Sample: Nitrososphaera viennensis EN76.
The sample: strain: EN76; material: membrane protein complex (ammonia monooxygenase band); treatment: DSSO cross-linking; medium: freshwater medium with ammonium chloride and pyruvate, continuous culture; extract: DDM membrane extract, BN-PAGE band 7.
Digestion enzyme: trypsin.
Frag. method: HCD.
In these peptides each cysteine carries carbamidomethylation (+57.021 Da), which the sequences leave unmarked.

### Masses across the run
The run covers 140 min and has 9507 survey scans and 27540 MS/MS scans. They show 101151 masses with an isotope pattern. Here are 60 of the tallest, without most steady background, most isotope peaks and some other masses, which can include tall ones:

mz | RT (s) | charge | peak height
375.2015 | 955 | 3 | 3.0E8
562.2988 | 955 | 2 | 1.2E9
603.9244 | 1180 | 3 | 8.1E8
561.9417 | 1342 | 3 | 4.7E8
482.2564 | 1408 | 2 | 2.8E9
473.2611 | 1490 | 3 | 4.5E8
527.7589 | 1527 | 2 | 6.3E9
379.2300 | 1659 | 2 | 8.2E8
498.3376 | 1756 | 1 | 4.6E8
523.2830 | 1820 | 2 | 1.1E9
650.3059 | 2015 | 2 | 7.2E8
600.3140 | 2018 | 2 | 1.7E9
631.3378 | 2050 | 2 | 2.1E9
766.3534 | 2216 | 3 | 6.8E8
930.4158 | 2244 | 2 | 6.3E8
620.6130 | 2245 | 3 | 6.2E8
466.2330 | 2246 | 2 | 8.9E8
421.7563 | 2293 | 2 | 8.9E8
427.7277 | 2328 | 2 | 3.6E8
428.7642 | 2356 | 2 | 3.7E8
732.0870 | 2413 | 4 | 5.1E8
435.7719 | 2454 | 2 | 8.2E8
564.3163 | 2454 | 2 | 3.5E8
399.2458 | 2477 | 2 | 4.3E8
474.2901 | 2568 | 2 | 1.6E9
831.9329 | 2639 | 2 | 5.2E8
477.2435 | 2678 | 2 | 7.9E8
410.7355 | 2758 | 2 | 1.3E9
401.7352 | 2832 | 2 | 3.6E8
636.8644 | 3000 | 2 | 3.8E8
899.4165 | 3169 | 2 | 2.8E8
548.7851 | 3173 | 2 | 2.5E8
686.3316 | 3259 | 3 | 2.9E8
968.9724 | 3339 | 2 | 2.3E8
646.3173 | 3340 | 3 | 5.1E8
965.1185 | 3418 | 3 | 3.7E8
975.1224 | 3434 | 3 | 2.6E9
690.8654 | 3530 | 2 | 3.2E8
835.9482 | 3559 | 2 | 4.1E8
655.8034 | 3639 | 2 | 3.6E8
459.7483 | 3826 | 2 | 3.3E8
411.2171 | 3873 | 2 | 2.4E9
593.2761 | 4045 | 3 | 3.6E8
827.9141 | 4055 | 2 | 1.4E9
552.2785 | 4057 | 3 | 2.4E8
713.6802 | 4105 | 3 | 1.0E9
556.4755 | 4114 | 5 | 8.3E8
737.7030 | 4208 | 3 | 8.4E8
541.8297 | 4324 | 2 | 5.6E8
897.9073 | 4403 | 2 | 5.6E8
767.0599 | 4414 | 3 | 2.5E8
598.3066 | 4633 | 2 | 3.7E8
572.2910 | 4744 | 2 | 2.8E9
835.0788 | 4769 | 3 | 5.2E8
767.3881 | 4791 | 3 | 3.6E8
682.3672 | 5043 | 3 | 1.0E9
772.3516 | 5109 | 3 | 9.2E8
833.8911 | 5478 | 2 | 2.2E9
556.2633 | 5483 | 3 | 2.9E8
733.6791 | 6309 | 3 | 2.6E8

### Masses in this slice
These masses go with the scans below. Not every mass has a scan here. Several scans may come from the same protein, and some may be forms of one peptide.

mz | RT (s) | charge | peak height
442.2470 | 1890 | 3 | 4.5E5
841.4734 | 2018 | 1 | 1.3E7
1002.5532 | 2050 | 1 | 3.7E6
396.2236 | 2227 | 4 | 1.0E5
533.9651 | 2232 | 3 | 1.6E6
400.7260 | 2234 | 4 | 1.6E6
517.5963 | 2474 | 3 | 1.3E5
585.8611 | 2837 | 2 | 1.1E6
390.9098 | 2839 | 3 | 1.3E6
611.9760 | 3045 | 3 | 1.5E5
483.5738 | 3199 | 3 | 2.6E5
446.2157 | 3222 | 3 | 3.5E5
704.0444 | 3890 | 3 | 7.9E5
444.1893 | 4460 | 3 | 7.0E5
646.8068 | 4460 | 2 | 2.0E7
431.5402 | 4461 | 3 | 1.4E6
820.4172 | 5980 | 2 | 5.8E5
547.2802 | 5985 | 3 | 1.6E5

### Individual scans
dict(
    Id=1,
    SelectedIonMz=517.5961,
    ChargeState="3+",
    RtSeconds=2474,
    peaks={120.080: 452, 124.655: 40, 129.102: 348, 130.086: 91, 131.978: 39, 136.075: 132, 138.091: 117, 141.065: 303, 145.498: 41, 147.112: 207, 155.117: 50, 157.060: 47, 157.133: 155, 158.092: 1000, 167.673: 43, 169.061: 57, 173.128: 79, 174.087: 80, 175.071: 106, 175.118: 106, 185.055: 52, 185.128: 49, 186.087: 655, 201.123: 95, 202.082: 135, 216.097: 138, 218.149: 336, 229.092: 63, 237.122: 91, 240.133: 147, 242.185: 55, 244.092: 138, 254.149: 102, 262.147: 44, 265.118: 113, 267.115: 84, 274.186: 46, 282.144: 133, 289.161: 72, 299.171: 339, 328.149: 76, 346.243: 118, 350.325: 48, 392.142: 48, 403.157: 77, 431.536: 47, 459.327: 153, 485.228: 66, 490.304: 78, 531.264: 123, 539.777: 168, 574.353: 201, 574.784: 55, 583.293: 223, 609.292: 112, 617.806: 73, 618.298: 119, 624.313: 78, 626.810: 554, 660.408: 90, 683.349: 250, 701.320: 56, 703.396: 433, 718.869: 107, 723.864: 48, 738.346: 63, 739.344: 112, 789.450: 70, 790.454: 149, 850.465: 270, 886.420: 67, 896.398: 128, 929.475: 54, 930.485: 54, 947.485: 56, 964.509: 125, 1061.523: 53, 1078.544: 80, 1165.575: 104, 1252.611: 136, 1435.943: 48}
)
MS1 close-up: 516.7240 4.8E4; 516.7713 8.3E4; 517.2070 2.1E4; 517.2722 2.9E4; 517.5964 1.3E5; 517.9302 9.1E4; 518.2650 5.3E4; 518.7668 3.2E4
Ion assignments:
y1+ 147.11
y2+ 218.15
y3+ 346.24
y4+ 459.33
y5+ 574.35
y6+ 703.40
y7+ 850.47
y8+ 964.51
y9+ 1078.54
y9++ 539.78
y10+ 1165.58
y10++ 583.29
y11+ 1252.61
y11++ 626.81
y12++ 683.35
y13++ 718.87
b2+ 186.09
b3+ 299.17
b7+ 701.32
y1-H2O+ 129.10
y1-NH3+ 130.09
y2-NH3+ 201.12
y8-NH3+ 947.49
y9-NH3+ 1061.52
y9-NH3++ 531.26
y10-NH3++ 574.78
y11-H2O++ 617.81
y11-NH3++ 618.30
b2-NH3+ 169.06
b3-NH3+ 282.14
a2+ 158.09
internal SS-H2O 157.06
internal AI-CO 157.13
internal SN-CO 174.09
internal SS 175.07
internal AI 185.13
internal SN 202.08
internal NN 229.09
internal LK 242.19
internal FED 392.14
internal SSNN 403.16
Imm-F 120.08
Sequence: NAISSNNFEDLKAK - very strong, 99%

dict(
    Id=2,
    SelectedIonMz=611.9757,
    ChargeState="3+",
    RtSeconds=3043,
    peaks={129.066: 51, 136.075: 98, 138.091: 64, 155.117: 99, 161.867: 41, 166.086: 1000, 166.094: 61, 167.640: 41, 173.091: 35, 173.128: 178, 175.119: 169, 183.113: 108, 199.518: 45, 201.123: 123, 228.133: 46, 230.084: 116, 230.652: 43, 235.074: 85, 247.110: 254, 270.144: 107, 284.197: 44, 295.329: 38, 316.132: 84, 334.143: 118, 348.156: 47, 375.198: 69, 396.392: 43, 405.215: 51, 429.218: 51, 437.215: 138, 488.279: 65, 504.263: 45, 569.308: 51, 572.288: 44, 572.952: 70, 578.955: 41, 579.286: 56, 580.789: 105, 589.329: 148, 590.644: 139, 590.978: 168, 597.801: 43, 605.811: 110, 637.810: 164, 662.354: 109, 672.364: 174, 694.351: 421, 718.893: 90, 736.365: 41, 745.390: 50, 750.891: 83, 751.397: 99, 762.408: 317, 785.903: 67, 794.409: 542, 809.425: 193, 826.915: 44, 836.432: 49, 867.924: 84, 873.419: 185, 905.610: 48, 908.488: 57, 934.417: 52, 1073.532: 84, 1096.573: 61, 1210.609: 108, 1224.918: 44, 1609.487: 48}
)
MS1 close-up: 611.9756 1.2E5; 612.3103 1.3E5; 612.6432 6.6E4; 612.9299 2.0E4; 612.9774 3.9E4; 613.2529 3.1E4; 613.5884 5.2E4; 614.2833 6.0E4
Ion assignments:
y1+ 175.12
y3+ 375.20
y4+ 488.28
y5+ 589.33
y6+ 736.37
y7+ 873.42
y7++ 437.22
y9+ 1073.53
y10++ 580.79
y11++ 637.81
y12++ 694.35
y13++ 750.89
y14++ 794.41
y15++ 867.92
y15+++ 578.96
b2+ 247.11
b3+ 334.14
y6-CH4SO+ 672.36
y7-CH4SO+ 809.43
y7-CH4SO++ 405.22
y8-CH4SO+ 908.49
y10-CH4SO+ 1096.57
y11-CH4SO+ 1210.61
y11-CH4SO++ 605.81
y12-CH4SO++ 662.35
y13-CH4SO++ 718.89
y14-CH4SO++ 762.41
y14-NH3++ 785.90
b2-CH4SO+ 183.11
b3-CH4SO+ 270.14
b3-H2O+ 316.13
b4-H2O+ 429.22
precursor-CH4SO+++ 590.64
internal M(ox)SL 348.16
y15+++ isotope 579.29
precursor-CH4SO+++ isotope 590.98
y13++ isotope 751.40
Sequence: VM(ox)SLLNSTVHM(ox)TIAER - very strong, 99%

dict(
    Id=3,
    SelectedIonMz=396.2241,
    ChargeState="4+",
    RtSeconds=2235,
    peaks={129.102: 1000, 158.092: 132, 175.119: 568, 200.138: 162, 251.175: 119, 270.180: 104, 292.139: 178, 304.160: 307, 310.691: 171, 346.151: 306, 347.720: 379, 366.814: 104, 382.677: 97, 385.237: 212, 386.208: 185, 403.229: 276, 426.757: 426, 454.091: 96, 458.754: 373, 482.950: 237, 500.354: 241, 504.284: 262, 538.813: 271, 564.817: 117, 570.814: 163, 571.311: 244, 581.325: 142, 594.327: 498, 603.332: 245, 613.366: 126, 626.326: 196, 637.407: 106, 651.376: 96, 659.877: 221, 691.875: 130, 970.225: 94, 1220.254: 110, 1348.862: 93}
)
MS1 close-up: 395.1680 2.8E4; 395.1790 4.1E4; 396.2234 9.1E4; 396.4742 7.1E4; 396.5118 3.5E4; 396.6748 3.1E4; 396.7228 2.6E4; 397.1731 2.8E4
Ion assignments:
y1+ 175.12
y2+ 304.16
y3+ 403.23
y5+ 613.37
y6++ 385.24
y7++ 458.75
y9++ 570.81
y11++ 691.88
y12+++ 504.28
b2+ 200.14
y1-NH3+ 158.09
y7-CH4SO++ 426.76
y9-CH4SO++ 538.81
y10-H2O++ 626.33
y11-CH4SO++ 659.88
b10-H2O++ 581.33
Sequence: AKLEE(-h2o)LM(ox)RPIVER - moderate, 65%

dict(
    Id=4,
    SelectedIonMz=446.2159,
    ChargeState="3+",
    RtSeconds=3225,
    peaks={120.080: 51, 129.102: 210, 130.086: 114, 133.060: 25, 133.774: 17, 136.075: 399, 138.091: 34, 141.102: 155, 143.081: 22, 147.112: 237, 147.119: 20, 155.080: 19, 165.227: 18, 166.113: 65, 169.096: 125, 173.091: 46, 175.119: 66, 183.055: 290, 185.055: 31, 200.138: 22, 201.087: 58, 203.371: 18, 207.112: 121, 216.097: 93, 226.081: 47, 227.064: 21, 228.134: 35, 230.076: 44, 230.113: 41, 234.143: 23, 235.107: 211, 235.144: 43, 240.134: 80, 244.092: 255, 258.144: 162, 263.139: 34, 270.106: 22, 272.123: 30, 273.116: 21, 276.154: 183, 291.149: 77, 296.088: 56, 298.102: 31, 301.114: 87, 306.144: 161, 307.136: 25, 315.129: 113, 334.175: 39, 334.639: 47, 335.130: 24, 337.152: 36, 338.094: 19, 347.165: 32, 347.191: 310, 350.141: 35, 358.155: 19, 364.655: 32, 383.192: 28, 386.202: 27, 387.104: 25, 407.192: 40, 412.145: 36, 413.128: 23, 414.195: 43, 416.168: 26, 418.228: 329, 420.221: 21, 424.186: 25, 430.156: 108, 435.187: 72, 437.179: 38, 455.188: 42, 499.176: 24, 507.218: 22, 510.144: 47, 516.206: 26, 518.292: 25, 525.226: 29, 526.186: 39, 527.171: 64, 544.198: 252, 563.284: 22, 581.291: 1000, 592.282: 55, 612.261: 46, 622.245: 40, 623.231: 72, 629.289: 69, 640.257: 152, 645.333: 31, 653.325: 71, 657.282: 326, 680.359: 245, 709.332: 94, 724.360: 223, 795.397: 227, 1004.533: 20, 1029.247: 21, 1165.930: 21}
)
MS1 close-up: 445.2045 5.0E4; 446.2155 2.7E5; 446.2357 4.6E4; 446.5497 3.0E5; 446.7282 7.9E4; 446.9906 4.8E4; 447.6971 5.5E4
Ion assignments:
y1+ 147.11
y2+ 276.15
y3+ 347.19
y4+ 418.23
y5+ 581.29
y5++ 291.15
y6+ 680.36
b2+ 244.09
b3+ 315.13
b4+ 430.16
b5+ 544.20
b6+ 657.28
y1-H2O+ 129.10
y1-NH3+ 130.09
y2-H2O+ 258.14
y5-H2O+ 563.28
b2-H2O+ 226.08
b2-NH3+ 227.06
b3-NH3+ 298.10
b4-H2O+ 412.15
b4-NH3+ 413.13
b5-H2O+ 526.19
b5-NH3+ 527.17
b6-NH3+ 640.26
a2+ 216.10
a5+ 516.21
a6+ 629.29
internal AA 143.08
internal EA-CO 173.09
internal NL-CO 200.14
internal EA 201.09
internal YA-CO 207.11
internal NL 228.13
internal DN 230.08
internal YA 235.11
internal VY-CO 235.14
internal VY 263.14
internal AAE 272.12
internal ADN 301.11
internal YAA 306.14
internal VYA 334.18
internal ADNL 414.20
internal YAAE 435.19
Imm-Y 136.08
Sequence: NEADNLVYAAEK - very strong, 99%

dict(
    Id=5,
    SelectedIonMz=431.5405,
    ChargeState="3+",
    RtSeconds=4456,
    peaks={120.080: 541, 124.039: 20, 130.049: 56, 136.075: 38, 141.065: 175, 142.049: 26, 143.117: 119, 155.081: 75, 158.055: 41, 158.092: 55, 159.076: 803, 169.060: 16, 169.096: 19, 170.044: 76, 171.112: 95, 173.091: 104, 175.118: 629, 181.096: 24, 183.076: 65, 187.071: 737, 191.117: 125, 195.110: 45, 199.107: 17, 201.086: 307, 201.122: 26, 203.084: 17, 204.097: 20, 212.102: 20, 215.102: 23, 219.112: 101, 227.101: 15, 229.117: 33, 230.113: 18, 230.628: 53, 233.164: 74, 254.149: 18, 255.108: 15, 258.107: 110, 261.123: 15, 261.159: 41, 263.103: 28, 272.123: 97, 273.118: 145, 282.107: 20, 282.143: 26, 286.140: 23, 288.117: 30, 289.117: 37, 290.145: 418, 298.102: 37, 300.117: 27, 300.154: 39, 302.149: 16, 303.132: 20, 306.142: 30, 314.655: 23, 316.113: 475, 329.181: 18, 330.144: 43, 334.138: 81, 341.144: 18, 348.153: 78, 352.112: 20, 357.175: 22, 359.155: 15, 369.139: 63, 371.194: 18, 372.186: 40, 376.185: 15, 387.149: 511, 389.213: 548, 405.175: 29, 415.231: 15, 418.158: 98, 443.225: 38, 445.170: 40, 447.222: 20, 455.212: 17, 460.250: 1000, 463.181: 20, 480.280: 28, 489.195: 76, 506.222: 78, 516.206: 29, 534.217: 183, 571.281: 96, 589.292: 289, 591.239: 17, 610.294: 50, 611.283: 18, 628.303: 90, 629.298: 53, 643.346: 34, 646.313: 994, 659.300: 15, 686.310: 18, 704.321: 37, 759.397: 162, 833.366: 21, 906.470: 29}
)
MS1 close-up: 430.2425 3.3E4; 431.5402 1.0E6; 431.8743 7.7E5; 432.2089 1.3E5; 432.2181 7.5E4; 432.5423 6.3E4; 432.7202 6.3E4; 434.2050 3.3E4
Ion assignments:
y1+ 175.12
y2+ 290.15
y3+ 389.21
y3++ 195.11
y4+ 460.25
y4++ 230.63
y5+ 589.29
y6+ 646.31
y7+ 759.40
y8+ 906.47
b2+ 187.07
b3+ 316.11
b4+ 387.15
b5+ 534.22
b7+ 704.32
b8+ 833.37
y1-NH3+ 158.09
y2-NH3+ 273.12
y3-NH3+ 372.19
y4-NH3+ 443.23
y5-H2O+ 571.28
y6-H2O+ 628.30
y6-H2O++ 314.66
y7-H2O++ 371.19
b2-H2O+ 169.06
b3-H2O+ 298.10
b4-H2O+ 369.14
b5-H2O+ 516.21
b7-H2O+ 686.31
a2+ 159.08
a3+ 288.12
a4+ 359.16
a5+ 506.22
internal LG-CO 143.12
internal LG 171.11
internal AE-CO 173.09
internal AE-H2O 183.08
internal AF-CO 191.12
internal AE 201.09
internal VD 215.10
internal AF 219.11
internal FL-CO 233.16
internal GEA 258.11
internal FL 261.16
internal AEA 272.12
internal LGE-H2O 282.14
internal AVD 286.14
internal LGE 300.15
internal EAF-H2O 330.14
internal EAF 348.15
internal GEAV 357.18
internal FLGE 447.22
Imm-F 120.08
Sequence: DAEAFLGEAVDR - very strong, 99%

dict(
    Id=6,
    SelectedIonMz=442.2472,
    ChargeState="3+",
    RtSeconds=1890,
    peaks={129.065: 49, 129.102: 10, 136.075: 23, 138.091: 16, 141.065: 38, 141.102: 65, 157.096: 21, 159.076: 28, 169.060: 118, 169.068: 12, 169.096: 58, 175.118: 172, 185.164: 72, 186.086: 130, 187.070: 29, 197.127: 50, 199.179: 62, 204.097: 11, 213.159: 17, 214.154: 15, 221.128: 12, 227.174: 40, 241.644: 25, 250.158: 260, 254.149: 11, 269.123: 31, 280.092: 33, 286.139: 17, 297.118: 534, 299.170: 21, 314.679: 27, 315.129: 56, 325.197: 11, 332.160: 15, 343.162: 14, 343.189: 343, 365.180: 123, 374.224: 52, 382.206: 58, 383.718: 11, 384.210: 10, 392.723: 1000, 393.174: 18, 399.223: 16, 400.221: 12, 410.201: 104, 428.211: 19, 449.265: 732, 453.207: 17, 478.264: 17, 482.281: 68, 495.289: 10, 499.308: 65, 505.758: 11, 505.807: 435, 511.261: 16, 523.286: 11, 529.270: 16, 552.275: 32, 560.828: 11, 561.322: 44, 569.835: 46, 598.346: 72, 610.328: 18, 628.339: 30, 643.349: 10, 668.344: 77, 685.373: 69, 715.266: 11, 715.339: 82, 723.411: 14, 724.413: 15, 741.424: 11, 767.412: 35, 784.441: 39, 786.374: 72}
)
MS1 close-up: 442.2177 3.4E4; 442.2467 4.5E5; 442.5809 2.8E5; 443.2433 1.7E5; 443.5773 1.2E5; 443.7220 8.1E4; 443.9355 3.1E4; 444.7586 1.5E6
Ion assignments:
y1+ 175.12
y4+ 499.31
y4++ 250.16
y5++ 314.68
y6+ 685.37
y6++ 343.19
y7+ 784.44
y7++ 392.72
y8++ 449.27
y9++ 505.81
y10++ 569.84
y11++ 598.35
b2+ 187.07
b3+ 315.13
b4+ 428.21
y4-NH3+ 482.28
y4-NH3++ 241.64
y6-NH3+ 668.34
y7-NH3+ 767.41
y7-H2O++ 383.72
y7-NH3++ 384.21
y10-H2O++ 560.83
y10-NH3++ 561.32
b2-H2O+ 169.06
b3-H2O+ 297.12
b4-H2O+ 410.20
b5-H2O+ 523.29
a2+ 159.08
internal VG-CO 129.10
internal PA-CO 141.10
internal VG 157.10
internal PA 169.10
internal IV-CO 185.16
internal GQ 186.09
internal LI-CO 199.18
internal IV 213.16
internal LI 227.17
internal VGE 286.14
internal GQL 299.17
internal PAR 325.20
internal IVGE 399.22
Sequence: EGQLIVGEPARR - very strong, 99%

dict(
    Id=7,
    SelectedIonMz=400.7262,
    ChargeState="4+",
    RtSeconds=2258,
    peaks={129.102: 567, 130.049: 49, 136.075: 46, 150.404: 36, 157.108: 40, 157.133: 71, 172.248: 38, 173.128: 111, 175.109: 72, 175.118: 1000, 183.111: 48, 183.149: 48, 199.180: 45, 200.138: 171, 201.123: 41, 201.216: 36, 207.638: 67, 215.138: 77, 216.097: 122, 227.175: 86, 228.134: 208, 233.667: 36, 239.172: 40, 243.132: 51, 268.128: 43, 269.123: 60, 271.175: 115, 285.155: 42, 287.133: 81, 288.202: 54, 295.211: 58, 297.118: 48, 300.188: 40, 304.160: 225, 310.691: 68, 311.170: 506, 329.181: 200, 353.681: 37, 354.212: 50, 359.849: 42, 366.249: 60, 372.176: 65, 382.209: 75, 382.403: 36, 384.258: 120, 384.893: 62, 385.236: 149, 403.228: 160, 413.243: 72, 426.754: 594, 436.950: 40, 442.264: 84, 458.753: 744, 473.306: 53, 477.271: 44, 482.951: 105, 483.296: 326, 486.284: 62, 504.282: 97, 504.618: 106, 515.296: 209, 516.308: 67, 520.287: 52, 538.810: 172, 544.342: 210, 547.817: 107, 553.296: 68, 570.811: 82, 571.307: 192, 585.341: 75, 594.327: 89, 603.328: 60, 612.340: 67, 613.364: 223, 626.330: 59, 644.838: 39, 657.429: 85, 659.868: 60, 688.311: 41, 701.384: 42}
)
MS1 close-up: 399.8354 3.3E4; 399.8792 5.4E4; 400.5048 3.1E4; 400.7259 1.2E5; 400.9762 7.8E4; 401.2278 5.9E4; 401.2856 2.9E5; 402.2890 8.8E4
Ion assignments:
y1+ 175.12
y2+ 304.16
y3+ 403.23
y4+ 516.31
y5+ 613.36
y6++ 385.24
y7++ 458.75
y8++ 515.30
b2+ 200.14
b4+ 442.26
b5+ 571.31
y1-H2O+ 157.11
y2-NH3+ 287.13
y7-CH4SO++ 426.75
y8-CH4SO++ 483.30
y9-H2O++ 570.81
b2-NH3+ 183.11
b3-H2O+ 295.21
b5-H2O+ 553.30
internal LEE 372.18
Sequence: AKLEELM(ox)RPIVER - very strong, 99%

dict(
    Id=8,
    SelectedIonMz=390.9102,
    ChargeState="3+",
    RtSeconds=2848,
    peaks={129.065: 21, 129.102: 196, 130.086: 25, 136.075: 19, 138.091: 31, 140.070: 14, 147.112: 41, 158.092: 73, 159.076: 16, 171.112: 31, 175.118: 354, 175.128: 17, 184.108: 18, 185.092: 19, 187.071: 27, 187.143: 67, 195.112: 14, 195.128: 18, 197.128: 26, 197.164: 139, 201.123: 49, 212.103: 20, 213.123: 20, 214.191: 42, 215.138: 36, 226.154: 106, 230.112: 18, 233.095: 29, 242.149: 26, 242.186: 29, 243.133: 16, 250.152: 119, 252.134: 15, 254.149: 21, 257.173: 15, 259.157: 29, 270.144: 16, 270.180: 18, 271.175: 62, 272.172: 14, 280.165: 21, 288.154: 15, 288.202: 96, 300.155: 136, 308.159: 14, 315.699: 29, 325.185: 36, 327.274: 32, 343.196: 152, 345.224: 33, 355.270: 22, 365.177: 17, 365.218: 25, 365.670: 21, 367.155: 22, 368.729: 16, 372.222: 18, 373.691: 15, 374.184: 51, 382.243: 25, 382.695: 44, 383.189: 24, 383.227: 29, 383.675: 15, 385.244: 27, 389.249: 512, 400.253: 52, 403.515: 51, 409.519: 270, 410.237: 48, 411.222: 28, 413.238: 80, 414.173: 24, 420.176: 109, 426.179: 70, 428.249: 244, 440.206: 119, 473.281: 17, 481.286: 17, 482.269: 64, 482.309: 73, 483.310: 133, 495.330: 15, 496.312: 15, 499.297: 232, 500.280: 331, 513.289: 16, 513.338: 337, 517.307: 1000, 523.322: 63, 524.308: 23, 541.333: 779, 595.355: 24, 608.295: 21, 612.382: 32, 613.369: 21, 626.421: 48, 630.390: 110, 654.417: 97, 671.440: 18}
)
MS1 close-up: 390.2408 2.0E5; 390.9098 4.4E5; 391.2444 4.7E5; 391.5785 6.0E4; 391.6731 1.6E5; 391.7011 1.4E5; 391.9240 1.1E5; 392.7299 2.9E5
Ion assignments:
y1+ 175.12
y2+ 288.20
y3+ 389.25
y3++ 195.13
y4+ 517.31
y4++ 259.16
y5+ 630.39
y5++ 315.70
b2+ 242.19
b4+ 428.25
b5+ 541.33
b6+ 654.42
y1-NH3+ 158.09
y3-NH3+ 372.22
y4-H2O+ 499.30
y4-NH3+ 500.28
y4-H2O++ 250.15
y5-H2O+ 612.38
y5-NH3+ 613.37
b4-H2O+ 410.24
b4-NH3+ 411.22
b5-H2O+ 523.32
b5-NH3+ 524.31
b7-NH3++ 383.23
a2+ 214.19
a4+ 400.25
a5+ 513.34
a6+ 626.42
internal GE-CO 159.08
internal IG 171.11
internal GE 187.07
internal TL-CO 187.14
internal TL-H2O 197.13
internal QT-H2O 212.10
internal TL 215.14
internal QT 230.11
internal IQ 242.15
internal EI 243.13
internal IGE 300.16
internal IQT-H2O 325.19
internal IQT 343.20
internal IGEI 413.24
Sequence: KIGEIIQTLR - very strong, 99%

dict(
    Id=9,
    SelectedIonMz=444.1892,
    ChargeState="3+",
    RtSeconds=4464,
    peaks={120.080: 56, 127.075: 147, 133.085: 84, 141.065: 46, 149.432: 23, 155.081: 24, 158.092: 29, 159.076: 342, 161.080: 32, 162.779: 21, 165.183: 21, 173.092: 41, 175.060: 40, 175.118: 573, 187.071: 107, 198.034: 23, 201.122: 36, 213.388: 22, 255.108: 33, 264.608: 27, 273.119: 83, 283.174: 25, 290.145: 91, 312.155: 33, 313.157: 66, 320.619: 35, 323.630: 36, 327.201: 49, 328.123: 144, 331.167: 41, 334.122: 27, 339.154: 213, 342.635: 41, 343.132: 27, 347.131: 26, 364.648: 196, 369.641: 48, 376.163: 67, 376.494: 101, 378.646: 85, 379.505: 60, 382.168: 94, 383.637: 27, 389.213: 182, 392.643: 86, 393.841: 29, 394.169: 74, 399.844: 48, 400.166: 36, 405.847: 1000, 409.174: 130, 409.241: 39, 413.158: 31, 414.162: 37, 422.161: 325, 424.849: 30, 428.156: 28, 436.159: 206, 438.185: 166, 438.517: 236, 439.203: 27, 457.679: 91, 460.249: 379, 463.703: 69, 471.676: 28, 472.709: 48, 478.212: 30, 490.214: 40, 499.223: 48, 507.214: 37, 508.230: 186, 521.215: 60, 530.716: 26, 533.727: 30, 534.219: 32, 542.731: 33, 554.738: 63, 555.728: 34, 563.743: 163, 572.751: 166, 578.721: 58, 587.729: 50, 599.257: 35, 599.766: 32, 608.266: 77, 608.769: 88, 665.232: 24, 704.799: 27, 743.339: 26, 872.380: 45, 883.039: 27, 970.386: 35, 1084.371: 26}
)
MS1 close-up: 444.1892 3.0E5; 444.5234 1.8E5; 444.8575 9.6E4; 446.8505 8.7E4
Relative to scan 5, the neutral mass is about 37.95 Da heavier. Shared peaks include that scan's b2+, b5+, y1+, y2+, y3+ and y4+.
Ion assignments:
y1+ 175.12
y2+ 290.15
y3+ 389.21
y4+ 460.25
y6++ 342.64
y8++ 472.71
y9++ 508.23
y9+++ 339.15
y10++ 572.75
y10+++ 382.17
y11++ 608.27
y11+++ 405.85
b2+ 187.07
b5+ 534.22
y1-NH3+ 158.09
y2-NH3+ 273.12
y6-NH3++ 334.12
y8-H2O++ 463.70
y9-H2O++ 499.22
y10-H2O++ 563.74
y11-H2O++ 599.26
a2+ 159.08
precursor-H2O+++ 438.19
precursor-NH3+++ 438.52
Imm-F 120.08
y11++ isotope 608.77
Sequence: DAEAFLGEAVDR with a calcium ion in place of two protons (+37.947 Da); the site is not settled - strong, 90%

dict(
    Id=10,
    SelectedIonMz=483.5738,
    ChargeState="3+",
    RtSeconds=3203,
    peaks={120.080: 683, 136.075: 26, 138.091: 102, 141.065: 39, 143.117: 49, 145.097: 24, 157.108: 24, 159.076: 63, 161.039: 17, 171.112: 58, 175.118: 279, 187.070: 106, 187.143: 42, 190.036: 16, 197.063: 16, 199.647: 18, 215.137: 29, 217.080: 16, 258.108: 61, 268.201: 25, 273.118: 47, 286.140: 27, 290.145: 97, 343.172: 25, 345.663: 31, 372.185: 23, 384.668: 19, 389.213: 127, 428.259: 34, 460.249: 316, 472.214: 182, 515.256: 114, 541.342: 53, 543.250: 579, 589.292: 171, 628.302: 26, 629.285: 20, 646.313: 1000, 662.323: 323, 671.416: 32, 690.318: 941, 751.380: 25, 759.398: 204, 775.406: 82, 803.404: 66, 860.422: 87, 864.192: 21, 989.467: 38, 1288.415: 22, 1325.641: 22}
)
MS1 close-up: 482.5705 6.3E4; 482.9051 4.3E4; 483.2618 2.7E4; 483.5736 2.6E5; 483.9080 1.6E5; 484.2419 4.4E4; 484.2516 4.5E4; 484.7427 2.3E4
Against scan 5, this peptide measures about 156.10 Da heavier. Shared peaks include scan 5's y1+, y2+, y3+, y4+, y5+, y6+ and y7+. Shifted by that mass: that scan's b2+ to 343.17 (b3+ here), b3+ to 472.21 (b4+ here), b4+ to 543.25 (b5+ here), b5+ to 690.32 (b6+ here), b7+ to 860.42 (b8+ here).
Ion assignments:
y1+ 175.12
y2+ 290.15
y3+ 389.21
y4+ 460.25
y5+ 589.29
y6+ 646.31
y7+ 759.40
b3+ 343.17
b4+ 472.21
b5+ 543.25
b6+ 690.32
b6++ 345.66
b7+ 803.40
b8+ 860.42
b9+ 989.47
y1-H2O+ 157.11
y2-NH3+ 273.12
y3-NH3+ 372.19
y6-H2O+ 628.30
y6-NH3+ 629.29
a5+ 515.26
a6+ 662.32
a7+ 775.41
internal LG-CO 143.12
internal DA-CO 159.08
internal LG 171.11
internal DA 187.07
internal GEA 258.11
internal AVD 286.14
Imm-F 120.08
Sequence: RDAEAFLGEAVDR - very strong, 99%

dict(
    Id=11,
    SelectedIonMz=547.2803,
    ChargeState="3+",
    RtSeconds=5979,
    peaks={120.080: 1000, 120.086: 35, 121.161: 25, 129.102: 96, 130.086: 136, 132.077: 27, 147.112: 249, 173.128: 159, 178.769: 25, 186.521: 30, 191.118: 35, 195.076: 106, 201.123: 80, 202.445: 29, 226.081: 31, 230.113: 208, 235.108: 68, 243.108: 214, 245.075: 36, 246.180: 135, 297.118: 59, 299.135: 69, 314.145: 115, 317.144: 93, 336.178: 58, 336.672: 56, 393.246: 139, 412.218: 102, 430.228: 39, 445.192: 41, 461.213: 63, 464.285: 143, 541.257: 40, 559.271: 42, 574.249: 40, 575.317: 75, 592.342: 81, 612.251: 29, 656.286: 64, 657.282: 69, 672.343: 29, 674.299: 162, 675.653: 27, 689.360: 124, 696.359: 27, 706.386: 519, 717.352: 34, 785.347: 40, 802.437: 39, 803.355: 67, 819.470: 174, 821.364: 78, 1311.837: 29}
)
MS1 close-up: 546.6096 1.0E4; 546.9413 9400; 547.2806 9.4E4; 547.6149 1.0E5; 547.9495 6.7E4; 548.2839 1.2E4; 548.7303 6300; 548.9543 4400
Ion assignments:
y1+ 147.11
y2+ 246.18
y3+ 393.25
y4+ 464.29
y5+ 592.34
y6+ 706.39
y7+ 819.47
b2+ 230.11
b3+ 317.14
b4+ 430.23
b5+ 559.27
b6+ 674.30
b7+ 821.36
y1-H2O+ 129.10
y1-NH3+ 130.09
y5-NH3+ 575.32
y6-NH3+ 689.36
y7-NH3+ 802.44
b3-H2O+ 299.14
b4-H2O+ 412.22
b5-H2O+ 541.26
b6-H2O+ 656.29
b7-H2O+ 803.36
internal SI-CO 173.13
internal SI 201.12
internal NQ 243.11
internal ED 245.08
internal NQA 314.15
internal SIED 445.19
internal NQAF 461.21
Imm-F 120.08
Sequence: TQSIEDFLNQAFVK - very strong, 99%

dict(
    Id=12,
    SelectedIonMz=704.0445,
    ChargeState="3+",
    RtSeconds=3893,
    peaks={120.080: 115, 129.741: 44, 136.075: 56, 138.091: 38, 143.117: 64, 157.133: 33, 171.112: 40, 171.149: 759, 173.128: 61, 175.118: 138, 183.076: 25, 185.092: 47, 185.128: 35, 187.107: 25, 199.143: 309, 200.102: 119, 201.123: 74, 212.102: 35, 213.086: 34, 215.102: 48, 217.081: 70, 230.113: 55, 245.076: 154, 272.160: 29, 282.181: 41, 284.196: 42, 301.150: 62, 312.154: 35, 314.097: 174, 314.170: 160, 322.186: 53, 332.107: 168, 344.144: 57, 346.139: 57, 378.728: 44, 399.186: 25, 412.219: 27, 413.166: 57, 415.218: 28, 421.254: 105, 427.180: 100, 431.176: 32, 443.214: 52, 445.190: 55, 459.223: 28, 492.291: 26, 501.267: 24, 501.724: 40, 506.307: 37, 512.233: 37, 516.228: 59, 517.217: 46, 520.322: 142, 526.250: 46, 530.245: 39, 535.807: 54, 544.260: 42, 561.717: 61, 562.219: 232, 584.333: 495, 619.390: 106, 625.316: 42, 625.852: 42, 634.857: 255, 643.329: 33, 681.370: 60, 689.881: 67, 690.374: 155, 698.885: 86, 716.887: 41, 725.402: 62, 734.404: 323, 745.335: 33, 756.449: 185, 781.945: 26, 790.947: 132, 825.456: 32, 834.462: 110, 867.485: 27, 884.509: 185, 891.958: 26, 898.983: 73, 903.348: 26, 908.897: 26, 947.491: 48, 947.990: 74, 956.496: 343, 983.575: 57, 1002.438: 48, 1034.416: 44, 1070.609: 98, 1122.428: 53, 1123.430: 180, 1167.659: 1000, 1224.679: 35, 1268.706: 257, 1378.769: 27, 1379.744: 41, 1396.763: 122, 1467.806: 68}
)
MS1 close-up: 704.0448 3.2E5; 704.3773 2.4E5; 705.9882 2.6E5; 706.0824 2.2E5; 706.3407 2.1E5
Ion assignments:
y1+ 175.12
y2+ 322.19
y3+ 421.25
y4+ 520.32
y5+ 619.39
y6+ 756.45
y6++ 378.73
y7+ 884.51
y8+ 983.58
y8++ 492.29
y9+ 1070.61
y9++ 535.81
y10+ 1167.66
y10++ 584.33
y11+ 1268.71
y11++ 634.86
y12+ 1396.76
y12++ 698.89
y13+ 1467.81
y13++ 734.40
y14++ 790.95
y15++ 834.46
y16++ 898.98
y17++ 956.50
b2+ 199.14
b3+ 314.17
b4+ 443.21
b5+ 530.25
b6+ 643.33
y7-NH3+ 867.49
y11-H2O++ 625.85
y12-NH3+ 1379.74
y12-H2O++ 689.88
y12-NH3++ 690.37
y13-H2O++ 725.40
y14-H2O++ 781.95
y15-H2O++ 825.46
y17-H2O++ 947.49
y17-NH3++ 947.99
b5-H2O+ 512.23
b6-H2O+ 625.32
a2+ 171.15
a4+ 415.22
internal LA-CO 157.13
internal SL-CO 173.13
internal PS 185.09
internal LA 185.13
internal SV 187.11
internal AQ 200.10
internal SL 201.12
internal QT-H2O 212.10
internal VD 215.10
internal ES 217.08
internal QT 230.11
internal DE 245.08
internal SLA 272.16
internal AQT 301.15
internal DES-H2O 314.10
internal DES 332.11
internal VDE 344.14
internal PSVQ 412.22
internal VDES 431.18
internal DESL 445.19
Imm-F 120.08
Sequence: VVDESLAQTPSVQHVVVFR - very strong, 99%

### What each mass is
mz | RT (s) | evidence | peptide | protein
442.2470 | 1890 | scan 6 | EGQLIVGEPARR | dnaK
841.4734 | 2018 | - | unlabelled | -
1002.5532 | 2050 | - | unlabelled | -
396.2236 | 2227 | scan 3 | AKLEE(-h2o)LM(ox)RPIVER (uncertain) | dnaK, if the peptide is right
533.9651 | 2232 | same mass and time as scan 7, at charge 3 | AKLEELM(ox)RPIVER | dnaK
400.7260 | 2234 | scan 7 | AKLEELM(ox)RPIVER | dnaK
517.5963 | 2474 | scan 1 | NAISSNNFEDLKAK | dnaK
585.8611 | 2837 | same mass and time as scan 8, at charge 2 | KIGEIIQTLR | secE
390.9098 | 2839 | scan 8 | KIGEIIQTLR | secE
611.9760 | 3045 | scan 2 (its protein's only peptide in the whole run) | VM(ox)SLLNSTVHM(ox)TIAER | csl4 (rests on one peptide)
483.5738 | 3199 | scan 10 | RDAEAFLGEAVDR | dnaK
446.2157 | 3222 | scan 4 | NEADNLVYAAEK | dnaK
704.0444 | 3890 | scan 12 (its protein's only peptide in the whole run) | VVDESLAQTPSVQHVVVFR | acsA1 (rests on one peptide)
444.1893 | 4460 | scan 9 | DAEAFLGEAVDR with a calcium ion in place of two protons (+37.947 Da) (unlocalised) | dnaK
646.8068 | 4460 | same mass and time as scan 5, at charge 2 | DAEAFLGEAVDR | dnaK
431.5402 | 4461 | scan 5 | DAEAFLGEAVDR | dnaK
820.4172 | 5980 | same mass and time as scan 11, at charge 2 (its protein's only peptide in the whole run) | TQSIEDFLNQAFVK | Uncharacterized protein (A0A060HIP8) (rests on one peptide)
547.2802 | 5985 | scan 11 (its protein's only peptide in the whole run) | TQSIEDFLNQAFVK | Uncharacterized protein (A0A060HIP8) (rests on one peptide)

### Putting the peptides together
- Scans 1, 4, 5, 6, 7, 9 and 10: 6 peptides of Chaperone protein DnaK (dnaK, A0A060HMF2). These scans cover residues 49-60, 105-117, 280-292, 515-526 and 553-566 of its 612 residues. Scan 3 may belong here too.